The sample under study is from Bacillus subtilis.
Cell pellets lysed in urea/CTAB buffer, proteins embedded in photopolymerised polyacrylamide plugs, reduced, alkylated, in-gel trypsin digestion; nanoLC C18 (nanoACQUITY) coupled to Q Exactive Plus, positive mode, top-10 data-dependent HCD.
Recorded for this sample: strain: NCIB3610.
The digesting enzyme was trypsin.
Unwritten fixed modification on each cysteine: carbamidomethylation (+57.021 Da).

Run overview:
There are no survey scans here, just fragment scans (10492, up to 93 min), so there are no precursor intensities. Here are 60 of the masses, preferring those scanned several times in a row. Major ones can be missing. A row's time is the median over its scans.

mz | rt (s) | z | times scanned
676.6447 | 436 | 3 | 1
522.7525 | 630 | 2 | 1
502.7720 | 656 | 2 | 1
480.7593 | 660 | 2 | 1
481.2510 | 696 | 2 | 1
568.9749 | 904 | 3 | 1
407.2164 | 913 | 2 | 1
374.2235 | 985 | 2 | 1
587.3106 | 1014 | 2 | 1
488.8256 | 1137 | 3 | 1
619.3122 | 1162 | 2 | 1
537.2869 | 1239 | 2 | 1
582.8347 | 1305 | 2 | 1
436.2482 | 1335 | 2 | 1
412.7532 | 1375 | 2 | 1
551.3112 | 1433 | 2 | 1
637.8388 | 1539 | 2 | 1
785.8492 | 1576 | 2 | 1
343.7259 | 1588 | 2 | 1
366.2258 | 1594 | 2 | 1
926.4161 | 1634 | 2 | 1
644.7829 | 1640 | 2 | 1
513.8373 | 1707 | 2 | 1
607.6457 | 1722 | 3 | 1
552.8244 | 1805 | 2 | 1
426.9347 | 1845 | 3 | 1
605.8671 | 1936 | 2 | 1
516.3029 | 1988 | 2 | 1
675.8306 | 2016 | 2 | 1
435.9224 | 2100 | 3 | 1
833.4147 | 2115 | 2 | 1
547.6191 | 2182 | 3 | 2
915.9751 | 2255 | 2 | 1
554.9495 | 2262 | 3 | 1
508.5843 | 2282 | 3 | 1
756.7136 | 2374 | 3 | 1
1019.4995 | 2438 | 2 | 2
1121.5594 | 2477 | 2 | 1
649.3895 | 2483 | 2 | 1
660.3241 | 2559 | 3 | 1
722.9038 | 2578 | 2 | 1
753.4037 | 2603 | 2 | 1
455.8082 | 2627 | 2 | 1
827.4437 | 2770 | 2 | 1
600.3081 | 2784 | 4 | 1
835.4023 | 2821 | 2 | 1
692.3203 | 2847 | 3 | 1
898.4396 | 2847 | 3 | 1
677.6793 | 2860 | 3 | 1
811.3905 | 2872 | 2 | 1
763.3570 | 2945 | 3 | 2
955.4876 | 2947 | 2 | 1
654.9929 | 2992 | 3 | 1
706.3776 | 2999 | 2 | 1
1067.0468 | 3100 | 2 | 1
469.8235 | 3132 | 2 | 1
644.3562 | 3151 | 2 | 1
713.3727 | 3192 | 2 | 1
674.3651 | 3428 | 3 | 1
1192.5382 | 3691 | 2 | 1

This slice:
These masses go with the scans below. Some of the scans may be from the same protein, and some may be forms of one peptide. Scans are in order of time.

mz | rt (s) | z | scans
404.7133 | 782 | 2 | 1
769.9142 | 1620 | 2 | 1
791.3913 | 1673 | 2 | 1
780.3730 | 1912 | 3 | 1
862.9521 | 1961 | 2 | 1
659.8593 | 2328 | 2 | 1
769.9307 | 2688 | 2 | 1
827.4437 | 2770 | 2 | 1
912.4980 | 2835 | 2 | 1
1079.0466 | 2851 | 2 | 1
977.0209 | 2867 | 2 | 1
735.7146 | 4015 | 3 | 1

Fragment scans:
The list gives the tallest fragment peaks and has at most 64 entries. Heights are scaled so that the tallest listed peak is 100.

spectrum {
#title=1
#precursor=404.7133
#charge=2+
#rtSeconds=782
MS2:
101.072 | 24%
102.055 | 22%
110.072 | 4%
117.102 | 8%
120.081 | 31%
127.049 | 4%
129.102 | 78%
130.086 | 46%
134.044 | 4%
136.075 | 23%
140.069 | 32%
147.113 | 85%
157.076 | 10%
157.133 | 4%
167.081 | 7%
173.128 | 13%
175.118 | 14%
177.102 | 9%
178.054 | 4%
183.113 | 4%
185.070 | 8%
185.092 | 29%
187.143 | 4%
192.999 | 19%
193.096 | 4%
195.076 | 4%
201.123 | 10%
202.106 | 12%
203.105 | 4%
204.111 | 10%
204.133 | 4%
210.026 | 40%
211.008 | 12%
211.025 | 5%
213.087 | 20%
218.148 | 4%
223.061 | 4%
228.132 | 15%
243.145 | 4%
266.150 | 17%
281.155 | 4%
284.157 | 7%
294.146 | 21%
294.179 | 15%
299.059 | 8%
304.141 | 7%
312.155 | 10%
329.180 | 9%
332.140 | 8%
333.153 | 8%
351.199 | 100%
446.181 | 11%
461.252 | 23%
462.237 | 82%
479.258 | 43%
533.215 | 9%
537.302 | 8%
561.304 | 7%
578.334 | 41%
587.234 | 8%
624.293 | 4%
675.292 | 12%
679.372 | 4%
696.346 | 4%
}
Matched peaks:
147.113: y1 +K
294.179: y2 +F
351.199: y3 +G
479.258: y4 +Q
679.372: y6 +TV
129.102: y1-H2O
130.086: y1-NH3
462.237: y4-NH3
561.304: y5-NH3
281.155: y5-NH3++
213.087: b2-H2O
312.155: b3-H2O
102.055: a1
173.128: internal-TV-CO
183.113: internal-TV-H2O
201.123: internal-TV
228.132: internal-VQ
329.180: internal-TVQ
333.153: internal-QGF
101.072: imm. Q
120.081: imm. F
Shortlist: {"ETVQGFK": "99%"}
Protein: ATP synthase subunit beta (atpD, P37809)

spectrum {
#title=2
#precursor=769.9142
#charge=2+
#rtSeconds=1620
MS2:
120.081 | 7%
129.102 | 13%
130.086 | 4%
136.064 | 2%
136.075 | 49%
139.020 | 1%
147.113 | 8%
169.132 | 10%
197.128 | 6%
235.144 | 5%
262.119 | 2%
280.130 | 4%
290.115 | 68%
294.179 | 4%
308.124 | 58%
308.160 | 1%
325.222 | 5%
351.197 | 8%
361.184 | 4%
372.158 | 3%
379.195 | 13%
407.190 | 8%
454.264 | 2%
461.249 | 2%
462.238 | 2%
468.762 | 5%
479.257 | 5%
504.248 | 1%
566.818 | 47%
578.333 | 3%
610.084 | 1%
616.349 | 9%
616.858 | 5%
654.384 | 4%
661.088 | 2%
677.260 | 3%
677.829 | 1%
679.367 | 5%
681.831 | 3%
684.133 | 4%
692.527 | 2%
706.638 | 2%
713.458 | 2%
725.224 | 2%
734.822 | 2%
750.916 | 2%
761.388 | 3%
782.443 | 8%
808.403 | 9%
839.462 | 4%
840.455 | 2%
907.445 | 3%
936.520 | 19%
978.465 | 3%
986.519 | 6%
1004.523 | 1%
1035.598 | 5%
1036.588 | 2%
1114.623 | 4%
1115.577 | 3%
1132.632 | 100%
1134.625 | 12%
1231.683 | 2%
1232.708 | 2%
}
Against scan 1, the neutral mass is about 730.40 Da heavier. Shared peaks include that scan's y1, y2, y3, y4 and y6.
Matched peaks:
147.113: y1 +K
294.179: y2 +F
351.197: y3 +G
479.257: y4 +Q
578.333: y5 +V
679.367: y6 +T
936.520: y8 +KE
468.762: y8++
1035.598: y9 +V
1132.632: y10 +P
566.818: y10++
1231.683: y11 +V
616.349: y11++
308.124: b3 +GSY
407.190: b4 +V
504.248: b5 +P
129.102: y1-H2O
130.086: y1-NH3
461.249: y4-H2O
462.238: y4-NH3
1114.623: y10-H2O
290.115: b3-H2O
280.130: a3
379.195: a4
761.388: parent-NH3++
169.132: internal-VP-CO
197.128: internal-VP
325.222: internal-PVK
454.264: internal-PVKE
654.384: internal-PVKETV
120.081: imm. F
136.075: imm. Y
Shortlist: {"GSYVPVKETVQGFK": "99%"}
Protein: ATP synthase subunit beta (atpD, P37809)

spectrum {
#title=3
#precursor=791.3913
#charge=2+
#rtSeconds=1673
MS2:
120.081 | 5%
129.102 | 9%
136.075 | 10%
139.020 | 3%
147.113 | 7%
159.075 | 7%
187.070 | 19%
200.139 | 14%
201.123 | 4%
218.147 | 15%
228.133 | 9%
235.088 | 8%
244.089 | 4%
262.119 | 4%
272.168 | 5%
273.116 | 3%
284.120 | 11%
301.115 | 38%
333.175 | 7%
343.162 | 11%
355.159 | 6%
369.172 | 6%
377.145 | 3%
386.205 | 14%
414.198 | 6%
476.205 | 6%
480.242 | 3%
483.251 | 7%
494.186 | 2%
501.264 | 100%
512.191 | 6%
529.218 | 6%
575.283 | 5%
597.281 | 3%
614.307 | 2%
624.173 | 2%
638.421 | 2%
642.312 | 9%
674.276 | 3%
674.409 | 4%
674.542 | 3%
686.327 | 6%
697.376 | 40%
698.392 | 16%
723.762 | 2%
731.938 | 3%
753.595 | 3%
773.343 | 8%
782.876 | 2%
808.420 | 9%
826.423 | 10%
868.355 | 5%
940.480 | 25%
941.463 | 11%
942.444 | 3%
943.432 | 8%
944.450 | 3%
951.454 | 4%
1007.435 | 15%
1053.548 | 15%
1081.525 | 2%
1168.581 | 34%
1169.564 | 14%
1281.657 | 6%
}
Matched peaks:
147.113: y1 +K
218.147: y2 +A
333.175: y3 +D
501.264: y5 +PA
697.376: y7 +PV
826.423: y8 +E
940.480: y9 +N
1053.548: y10 +L
1168.581: y11 +D
1281.657: y12 +I
187.070: b2 +GE
301.115: b3 +N
414.198: b4 +I
529.218: b5 +D
642.312: b6 +L
1081.525: b10
129.102: y1-H2O
200.139: y2-H2O
201.123: y2-NH3
386.205: y4-H2O
483.251: y5-H2O
808.420: y8-H2O
512.191: b5-NH3
868.355: b8-NH3
159.075: a2
273.116: a3
614.307: a6
782.876: parent-NH3++
228.133: internal-NI
284.120: internal-PAD
343.162: internal-NID
355.159: internal-PADA
480.242: internal-PVPAD
Shortlist: {"GENIDLNEPVPADAK": "99%"}
Protein: ATP synthase subunit beta (atpD, P37809)

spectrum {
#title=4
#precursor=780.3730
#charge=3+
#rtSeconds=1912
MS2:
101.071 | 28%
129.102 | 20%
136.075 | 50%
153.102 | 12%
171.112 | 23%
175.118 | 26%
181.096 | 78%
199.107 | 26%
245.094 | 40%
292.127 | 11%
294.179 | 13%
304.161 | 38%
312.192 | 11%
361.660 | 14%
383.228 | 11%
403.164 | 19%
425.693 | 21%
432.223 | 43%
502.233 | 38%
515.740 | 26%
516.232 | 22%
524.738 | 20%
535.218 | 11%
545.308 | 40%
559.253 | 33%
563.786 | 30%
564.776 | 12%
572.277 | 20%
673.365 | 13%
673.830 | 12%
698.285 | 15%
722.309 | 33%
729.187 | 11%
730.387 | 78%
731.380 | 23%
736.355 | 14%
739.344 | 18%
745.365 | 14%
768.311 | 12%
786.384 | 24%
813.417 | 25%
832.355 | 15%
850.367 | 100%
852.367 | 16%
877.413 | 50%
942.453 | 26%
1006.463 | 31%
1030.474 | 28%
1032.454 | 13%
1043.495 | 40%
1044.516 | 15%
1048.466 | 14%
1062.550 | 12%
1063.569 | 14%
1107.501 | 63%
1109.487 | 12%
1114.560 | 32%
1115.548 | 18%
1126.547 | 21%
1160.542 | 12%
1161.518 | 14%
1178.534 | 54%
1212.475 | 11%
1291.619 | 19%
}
Matched peaks:
175.118: y1 +R
304.161: y2 +E
432.223: y3 +Q
545.308: y4 +L
673.365: y5 +Q
730.387: y6 +G
877.413: y7 +M[Oxidation]
1006.463: y8 +E
1107.501: y9 +T
1178.534: y10 +A
1291.619: y11 +L
745.365: y13++ +PT
245.094: b2 +M[Oxidation]P
403.164: b4 +SA
502.233: b5 +V
559.253: b6 +G
722.309: b7 +Y
850.367: b8 +Q
1048.466: b10 +PT
813.417: y7-CH4SO
1160.542: y10-H2O
1161.518: y10-NH3
736.355: y13-H2O++
181.096: b2-CH4SO
832.355: b8-H2O
1030.474: b10-H2O
171.112: internal-AV
199.107: internal-PT
292.127: internal-YQ
294.179: internal-PTL-H2O
312.192: internal-PTL
383.228: internal-PTLA
101.071: imm. Q
136.075: imm. Y
Shortlist: {"M[Oxidation]PSAVGYQPTLATEM[Oxidation]GQLQER": "98%"}
Protein: ATP synthase subunit beta (atpD, P37809)

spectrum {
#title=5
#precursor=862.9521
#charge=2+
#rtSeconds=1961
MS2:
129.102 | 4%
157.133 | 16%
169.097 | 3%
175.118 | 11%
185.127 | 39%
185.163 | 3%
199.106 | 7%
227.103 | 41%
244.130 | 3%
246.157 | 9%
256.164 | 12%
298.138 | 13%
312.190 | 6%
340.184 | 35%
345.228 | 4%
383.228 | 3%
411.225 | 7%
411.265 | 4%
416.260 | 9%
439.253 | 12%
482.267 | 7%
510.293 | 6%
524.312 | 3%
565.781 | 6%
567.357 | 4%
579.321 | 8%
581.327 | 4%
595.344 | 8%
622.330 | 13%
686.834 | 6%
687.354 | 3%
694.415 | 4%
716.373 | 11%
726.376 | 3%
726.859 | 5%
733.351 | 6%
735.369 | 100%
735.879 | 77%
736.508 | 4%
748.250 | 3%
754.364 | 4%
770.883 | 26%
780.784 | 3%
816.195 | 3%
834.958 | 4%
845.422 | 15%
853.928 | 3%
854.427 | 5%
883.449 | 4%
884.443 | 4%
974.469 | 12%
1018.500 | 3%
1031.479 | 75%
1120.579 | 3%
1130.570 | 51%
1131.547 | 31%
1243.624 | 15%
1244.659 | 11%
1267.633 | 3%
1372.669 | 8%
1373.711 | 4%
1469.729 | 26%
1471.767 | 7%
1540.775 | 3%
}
Matched peaks:
175.118: y1 +R
246.157: y2 +A
345.228: y3 +V
416.260: y4 +A
579.321: y5 +Y
716.373: y6 +H
845.422: y7 +E
974.469: y8 +E
1031.479: y9 +G
1130.570: y10 +V
565.781: y10++
1243.624: y11 +I
622.330: y11++
1372.669: y12 +E
686.834: y12++
1469.729: y13 +P
735.369: y13++
1540.775: y14 +A
770.883: y14++
185.127: b2 +AL
256.164: b3 +A
482.267: b5 +PE
595.344: b6 +I
694.415: b7 +V
726.376: y13-H2O++
726.859: y13-NH3++
157.133: a2
853.928: parent-H2O++
854.427: parent-NH3++
169.097: internal-AP
199.106: internal-PE-CO
227.103: internal-PE
298.138: internal-APE
340.184: internal-PEI
439.253: internal-PEIV
Shortlist: {"ALAPEIVGEEHYAVAR": "99%"}
Protein: ATP synthase subunit beta (atpD, P37809)

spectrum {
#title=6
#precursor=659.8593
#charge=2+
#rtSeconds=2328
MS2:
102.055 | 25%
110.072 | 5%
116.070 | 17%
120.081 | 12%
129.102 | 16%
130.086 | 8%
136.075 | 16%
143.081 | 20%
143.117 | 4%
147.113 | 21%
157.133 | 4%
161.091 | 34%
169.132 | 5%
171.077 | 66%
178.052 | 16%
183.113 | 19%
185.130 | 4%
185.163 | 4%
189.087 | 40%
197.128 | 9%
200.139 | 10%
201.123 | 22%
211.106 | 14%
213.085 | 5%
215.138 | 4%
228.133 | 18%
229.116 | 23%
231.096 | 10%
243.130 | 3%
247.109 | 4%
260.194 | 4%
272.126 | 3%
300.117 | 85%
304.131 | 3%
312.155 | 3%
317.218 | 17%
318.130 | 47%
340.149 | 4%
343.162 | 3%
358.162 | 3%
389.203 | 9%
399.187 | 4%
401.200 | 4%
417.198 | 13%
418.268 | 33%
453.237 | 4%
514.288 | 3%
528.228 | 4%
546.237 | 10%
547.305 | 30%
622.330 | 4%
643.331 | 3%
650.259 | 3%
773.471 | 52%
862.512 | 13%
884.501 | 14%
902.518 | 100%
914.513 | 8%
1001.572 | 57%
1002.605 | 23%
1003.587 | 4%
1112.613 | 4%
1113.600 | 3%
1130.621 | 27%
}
Matched peaks:
147.113: y1 +K
260.194: y2 +I
317.218: y3 +G
418.268: y4 +T
547.305: y5 +E
773.471: y7 +IL
902.518: y8 +E
1001.572: y9 +V
1130.621: y10 +E
189.087: b2 +ST
318.130: b3 +E
417.198: b4 +V
546.237: b5 +E
129.102: y1-H2O
130.086: y1-NH3
884.501: y8-H2O
1112.613: y10-H2O
1113.600: y10-NH3
171.077: b2-H2O
300.117: b3-H2O
399.187: b4-H2O
528.228: b5-H2O
161.091: a2
389.203: a4
201.123: internal-EV-CO
211.106: internal-EV-H2O
213.085: internal-TE-H2O
229.116: internal-EV
231.096: internal-TE
340.149: internal-EVE-H2O
358.162: internal-EVE
401.200: internal-LETG
102.055: imm. E
Shortlist: {"STEVEILETGIK": "99%"}
Protein: ATP synthase subunit beta (atpD, P37809)

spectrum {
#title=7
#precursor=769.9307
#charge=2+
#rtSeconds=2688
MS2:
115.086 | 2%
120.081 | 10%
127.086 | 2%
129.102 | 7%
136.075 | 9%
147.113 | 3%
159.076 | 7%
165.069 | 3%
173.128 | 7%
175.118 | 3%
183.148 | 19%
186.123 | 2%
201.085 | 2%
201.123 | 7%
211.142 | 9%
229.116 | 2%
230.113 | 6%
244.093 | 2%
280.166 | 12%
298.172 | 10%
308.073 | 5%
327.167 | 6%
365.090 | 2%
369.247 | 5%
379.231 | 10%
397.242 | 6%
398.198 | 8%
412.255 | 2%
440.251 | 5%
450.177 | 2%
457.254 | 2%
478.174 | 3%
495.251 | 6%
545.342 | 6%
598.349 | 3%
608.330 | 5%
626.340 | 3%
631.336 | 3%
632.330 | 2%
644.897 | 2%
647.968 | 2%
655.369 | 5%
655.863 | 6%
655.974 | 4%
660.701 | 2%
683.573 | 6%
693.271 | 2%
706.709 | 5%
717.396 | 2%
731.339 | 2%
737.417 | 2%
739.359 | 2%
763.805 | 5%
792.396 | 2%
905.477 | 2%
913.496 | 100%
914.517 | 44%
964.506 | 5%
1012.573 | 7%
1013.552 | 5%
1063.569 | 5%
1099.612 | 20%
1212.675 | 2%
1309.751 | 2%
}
Matched peaks:
175.118: y1 +R
545.342: y5
717.396: y7 +GD
913.496: y9 +PV
457.254: y9++
1012.573: y10 +V
1099.612: y11 +S
1212.675: y12 +I
1309.751: y13 +P
655.369: y13++
159.076: b2 +TG
230.113: b3 +A
327.167: b4 +P
440.251: b5 +I
626.340: b7 +SV
598.349: y12-NH3++
608.330: b7-H2O
412.255: a5
173.128: internal-IS-CO
183.148: internal-PI-CO
201.123: internal-IS
211.142: internal-PI
280.166: internal-PIS-H2O
298.172: internal-PIS
397.242: internal-PISV
Shortlist: {"TGAPISVPVGDVTLGR": "99%"}
Protein: ATP synthase subunit beta (atpD, P37809)

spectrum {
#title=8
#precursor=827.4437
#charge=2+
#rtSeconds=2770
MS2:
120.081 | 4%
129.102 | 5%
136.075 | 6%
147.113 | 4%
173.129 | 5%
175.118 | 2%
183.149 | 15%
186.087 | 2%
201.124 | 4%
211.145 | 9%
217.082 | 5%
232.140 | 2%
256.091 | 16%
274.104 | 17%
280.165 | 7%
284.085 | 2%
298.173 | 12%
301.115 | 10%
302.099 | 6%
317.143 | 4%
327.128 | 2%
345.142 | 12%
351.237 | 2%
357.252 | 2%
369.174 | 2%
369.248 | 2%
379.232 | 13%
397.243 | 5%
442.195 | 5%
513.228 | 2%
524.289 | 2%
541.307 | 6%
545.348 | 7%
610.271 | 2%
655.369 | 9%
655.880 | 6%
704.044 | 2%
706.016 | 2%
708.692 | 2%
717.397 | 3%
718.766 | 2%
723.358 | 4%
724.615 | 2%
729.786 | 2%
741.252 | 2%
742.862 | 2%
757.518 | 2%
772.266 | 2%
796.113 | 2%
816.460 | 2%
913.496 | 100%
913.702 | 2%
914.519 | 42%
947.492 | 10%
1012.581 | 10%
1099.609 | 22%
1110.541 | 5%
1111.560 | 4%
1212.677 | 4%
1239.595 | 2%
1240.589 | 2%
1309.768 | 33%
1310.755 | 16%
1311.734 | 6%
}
Against scan 7, the neutral mass is about 115.03 Da heavier. The peaks in common include scan 7's y5, y7, y9, y10, y11, y12, y13 and y13++. Moved by the same mass: scan 7's b2 to 274.104 (b3 here), b3 to 345.142 (b4 here), b4 to 442.195 (b5 here).
Matched peaks:
175.118: y1 +R
232.140: y2 +G
545.348: y5 +VTL
717.397: y7 +GD
816.460: y8 +V
913.496: y9 +P
1012.581: y10 +V
1099.609: y11 +S
1212.677: y12 +I
1309.768: y13 +P
655.369: y13++
217.082: b2 +DT
274.104: b3 +G
345.142: b4 +A
442.195: b5 +P
541.307: y11-H2O++
256.091: b3-H2O
327.128: b4-H2O
723.358: b8-H2O
173.129: internal-IS-CO
183.149: internal-PI-CO
201.124: internal-IS
211.145: internal-PI
397.243: internal-PISV
Shortlist: {"DTGAPISVPVGDVTLGR": "99%"}
Protein: ATP synthase subunit beta (atpD, P37809)

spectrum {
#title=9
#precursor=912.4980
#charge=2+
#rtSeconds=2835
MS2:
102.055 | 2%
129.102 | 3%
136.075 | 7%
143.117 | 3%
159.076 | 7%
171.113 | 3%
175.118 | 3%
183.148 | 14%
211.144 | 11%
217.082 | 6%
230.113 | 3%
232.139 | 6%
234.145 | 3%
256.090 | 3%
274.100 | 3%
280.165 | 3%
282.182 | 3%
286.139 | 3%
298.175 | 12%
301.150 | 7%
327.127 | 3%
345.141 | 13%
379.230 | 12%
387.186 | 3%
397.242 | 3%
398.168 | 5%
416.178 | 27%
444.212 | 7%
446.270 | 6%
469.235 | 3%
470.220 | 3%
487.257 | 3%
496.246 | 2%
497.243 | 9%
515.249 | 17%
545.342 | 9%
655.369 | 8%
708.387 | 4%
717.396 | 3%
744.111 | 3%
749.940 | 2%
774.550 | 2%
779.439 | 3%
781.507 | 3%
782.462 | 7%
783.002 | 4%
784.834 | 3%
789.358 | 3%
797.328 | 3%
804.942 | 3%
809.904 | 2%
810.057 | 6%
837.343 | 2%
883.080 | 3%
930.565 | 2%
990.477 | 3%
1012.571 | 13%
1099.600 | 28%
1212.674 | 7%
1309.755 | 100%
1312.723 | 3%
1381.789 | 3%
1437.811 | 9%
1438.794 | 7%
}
Relative to scan 8, the neutral mass is about 170.11 Da heavier. The peaks in common include scan 8's y2, y5, y7, y10, y11, y12, y13 and y13++. Moved by the same mass: that scan's b2 to 387.186 (b4 here), b3 to 444.212 (b5 here), b4 to 515.249 (b6 here).
Matched peaks:
175.118: y1 +R
232.139: y2 +G
446.270: y4 +TL
545.342: y5 +V
717.396: y7 +GD
1012.571: y10 +VPV
1099.600: y11 +S
1212.674: y12 +I
1309.755: y13 +P
655.369: y13++
1437.811: y15 +GA
171.113: b2 +AV
286.139: b3 +D
387.186: b4 +T
444.212: b5 +G
515.249: b6 +A
497.243: b6-H2O
143.117: a2
159.076: internal-TG
183.148: internal-PI-CO
211.144: internal-PI
217.082: internal-DT
230.113: internal-TGA
280.165: internal-PIS-H2O
282.182: internal-API
298.175: internal-PIS
345.141: internal-DTGA
397.242: internal-PISV
Shortlist: {"AVDTGAPISVPVGDVTLGR": "99%"}
Protein: ATP synthase subunit beta (atpD, P37809)

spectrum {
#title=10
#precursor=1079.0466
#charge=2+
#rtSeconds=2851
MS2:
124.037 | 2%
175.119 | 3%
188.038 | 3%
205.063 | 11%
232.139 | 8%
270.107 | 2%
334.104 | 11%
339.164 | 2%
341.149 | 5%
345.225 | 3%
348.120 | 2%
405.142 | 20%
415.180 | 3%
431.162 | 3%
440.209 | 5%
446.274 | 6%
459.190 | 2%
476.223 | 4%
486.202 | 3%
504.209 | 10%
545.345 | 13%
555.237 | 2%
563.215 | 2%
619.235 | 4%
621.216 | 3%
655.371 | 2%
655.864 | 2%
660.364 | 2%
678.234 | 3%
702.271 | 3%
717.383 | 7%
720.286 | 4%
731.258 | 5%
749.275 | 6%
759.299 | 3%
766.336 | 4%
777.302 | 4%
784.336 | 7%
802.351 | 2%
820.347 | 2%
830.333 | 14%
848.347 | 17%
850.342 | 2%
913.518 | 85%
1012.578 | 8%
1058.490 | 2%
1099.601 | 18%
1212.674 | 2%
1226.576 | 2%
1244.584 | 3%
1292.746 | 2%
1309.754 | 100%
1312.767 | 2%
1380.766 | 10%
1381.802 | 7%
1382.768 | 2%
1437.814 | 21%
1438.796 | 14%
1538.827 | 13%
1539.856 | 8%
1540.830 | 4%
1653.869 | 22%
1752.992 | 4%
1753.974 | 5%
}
Relative to scan 9, the neutral mass is about 333.10 Da heavier. Recurring here: that scan's y5, y7, y10, y11, y12, y13, y13++ and y15. Moved by the same mass: that scan's b2 to 504.209 (b5 here), b3 to 619.235 (b6 here), b4 to 720.286 (b7 here), b5 to 777.302 (b8 here), b6 to 848.347 (b9 here).
Matched peaks:
175.119: y1 +R
232.139: y2 +G
345.225: y3 +L
446.274: y4 +T
545.345: y5 +V
660.364: y6 +D
717.383: y7 +G
913.518: y9 +PV
1012.578: y10 +V
1099.601: y11 +S
1212.674: y12 +I
1309.754: y13 +P
655.371: y13++
1380.766: y14 +A
1437.814: y15 +G
1538.827: y16 +T
1653.869: y17 +D
205.063: b2 +GM[Oxidation]
334.104: b3 +E
405.142: b4 +A
504.209: b5 +V
619.235: b6 +D
720.286: b7 +T
777.302: b8 +G
848.347: b9 +A
1058.490: b11 +PI
1244.584: b13 +SV
1292.746: y13-NH3
270.107: b3-CH4SO
440.209: b5-CH4SO
486.202: b5-H2O
555.237: b6-CH4SO
702.271: b7-H2O
759.299: b8-H2O
830.333: b9-H2O
1226.576: b13-H2O
820.347: a9
348.120: internal-M[Oxidation]EA
415.180: internal-EAVD
Shortlist: {"GM[Oxidation]EAVDTGAPISVPVGDVTLGR": "99%"}
Protein: ATP synthase subunit beta (atpD, P37809)

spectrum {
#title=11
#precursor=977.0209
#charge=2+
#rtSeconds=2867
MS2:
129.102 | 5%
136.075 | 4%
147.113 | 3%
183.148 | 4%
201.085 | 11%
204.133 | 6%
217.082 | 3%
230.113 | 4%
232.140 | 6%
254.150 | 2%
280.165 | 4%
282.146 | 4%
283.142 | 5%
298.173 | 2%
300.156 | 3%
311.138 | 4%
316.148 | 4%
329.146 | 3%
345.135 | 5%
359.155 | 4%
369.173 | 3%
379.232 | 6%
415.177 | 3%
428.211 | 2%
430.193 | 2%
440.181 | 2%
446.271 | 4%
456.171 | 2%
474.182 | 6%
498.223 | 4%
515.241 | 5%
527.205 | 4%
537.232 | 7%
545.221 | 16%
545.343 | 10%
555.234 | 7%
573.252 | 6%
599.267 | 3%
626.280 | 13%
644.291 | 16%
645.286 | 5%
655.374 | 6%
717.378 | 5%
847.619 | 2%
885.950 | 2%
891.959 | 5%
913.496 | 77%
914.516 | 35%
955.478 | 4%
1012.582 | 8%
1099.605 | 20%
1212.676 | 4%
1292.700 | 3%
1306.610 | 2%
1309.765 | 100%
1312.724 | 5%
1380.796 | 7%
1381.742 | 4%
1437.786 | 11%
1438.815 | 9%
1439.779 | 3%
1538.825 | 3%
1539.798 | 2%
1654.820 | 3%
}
Compared with scan 9, this peptide measures about 129.05 Da heavier. The peaks in common include scan 9's y4, y5, y10, y11, y12, y13, y13++ and y15. Shifted by that mass: that scan's b2 to 300.156 (b3 here), b3 to 415.177 (b4 here), b5 to 573.252 (b6 here), b6 to 644.291 (b7 here).
Matched peaks:
232.140: y2 +GR
446.271: y4 +TL
545.343: y5 +V
717.378: y7 +GD
913.496: y9 +PV
1012.582: y10 +V
1099.605: y11 +S
1212.676: y12 +I
1309.765: y13 +P
655.374: y13++
1380.796: y14 +A
1437.786: y15 +G
1538.825: y16 +T
201.085: b2 +EA
300.156: b3 +V
415.177: b4 +D
573.252: b6 +TG
644.291: b7 +A
1292.700: y13-NH3
282.146: b3-H2O
498.223: b5-H2O
555.234: b6-H2O
626.280: b7-H2O
217.082: internal-DT
230.113: internal-TGA
254.150: internal-PVG
280.165: internal-PIS-H2O
298.173: internal-PIS
316.148: internal-VDT
369.173: internal-PVGD
Shortlist: {"EAVDTGAPISVPVGDVTLGR": "99%"}
Protein: ATP synthase subunit beta (atpD, P37809)

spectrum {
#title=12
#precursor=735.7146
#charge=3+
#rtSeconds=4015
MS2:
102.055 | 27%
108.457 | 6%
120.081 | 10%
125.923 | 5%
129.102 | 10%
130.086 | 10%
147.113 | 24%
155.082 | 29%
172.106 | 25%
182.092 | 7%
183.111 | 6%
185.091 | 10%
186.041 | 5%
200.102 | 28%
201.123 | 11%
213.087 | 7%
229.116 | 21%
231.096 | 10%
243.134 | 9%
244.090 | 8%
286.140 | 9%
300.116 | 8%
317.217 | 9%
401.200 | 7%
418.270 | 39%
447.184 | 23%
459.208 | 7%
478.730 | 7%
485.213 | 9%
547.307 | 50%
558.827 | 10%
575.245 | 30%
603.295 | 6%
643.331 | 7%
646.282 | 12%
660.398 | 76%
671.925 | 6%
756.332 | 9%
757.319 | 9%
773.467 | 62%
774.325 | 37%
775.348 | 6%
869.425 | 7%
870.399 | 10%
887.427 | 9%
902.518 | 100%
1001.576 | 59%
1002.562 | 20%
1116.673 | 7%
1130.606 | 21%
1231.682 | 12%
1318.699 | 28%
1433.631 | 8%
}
Compared with scan 6, the neutral mass is about 886.42 Da heavier. The peaks in common include scan 6's y1, y3, y4, y5, y7, y8 and y9.
Matched peaks:
147.113: y1 +K
317.217: y3 +GI
418.270: y4 +T
547.307: y5 +E
660.398: y6 +L
773.467: y7 +I
902.518: y8 +E
1001.576: y9 +V
1231.682: y11 +TE
1318.699: y12 +S
200.102: b2 +QA
646.282: b6
887.427: b8 +QL
129.102: y1-H2O
130.086: y1-NH3
201.123: y4-NH3++
182.092: b2-H2O
756.332: b7-H2O
757.319: b7-NH3
869.425: b8-H2O
870.399: b8-NH3
172.106: a2
185.091: internal-PS
213.087: internal-TE-H2O
229.116: internal-EV
231.096: internal-TE
243.134: internal-EI
401.200: internal-LETG
447.184: internal-PSFD
459.208: internal-TEVE
575.245: internal-PSFDQ
102.055: imm. E
120.081: imm. F
Shortlist: {"QAPSFDQLSTEVEILETGIK": "99%"}
Protein: ATP synthase subunit beta (atpD, P37809)

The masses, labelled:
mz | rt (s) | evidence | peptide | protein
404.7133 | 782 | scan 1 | ETVQGFK | atpD
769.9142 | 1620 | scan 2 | GSYVPVKETVQGFK | atpD
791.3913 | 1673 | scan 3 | GENIDLNEPVPADAK | atpD
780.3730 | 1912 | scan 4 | M[Oxidation]PSAVGYQPTLATEM[Oxidation]GQLQER | atpD
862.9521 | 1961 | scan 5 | ALAPEIVGEEHYAVAR | atpD
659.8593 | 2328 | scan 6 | STEVEILETGIK | atpD
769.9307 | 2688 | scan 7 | TGAPISVPVGDVTLGR | atpD
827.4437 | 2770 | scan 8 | DTGAPISVPVGDVTLGR | atpD
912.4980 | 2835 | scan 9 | AVDTGAPISVPVGDVTLGR | atpD
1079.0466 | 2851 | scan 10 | GM[Oxidation]EAVDTGAPISVPVGDVTLGR | atpD
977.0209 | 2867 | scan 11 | EAVDTGAPISVPVGDVTLGR | atpD
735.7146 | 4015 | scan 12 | QAPSFDQLSTEVEILETGIK | atpD

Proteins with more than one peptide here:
- Scans 1, 2, 3, 4, 5, 6, 7, 8, 9, 10, 11 and 12: 12 peptides of ATP synthase subunit beta (atpD, P37809). These scans cover residues 73-94, 100-114, 121-140, 271-291, 353-368 and 425-438 of its 473 residues.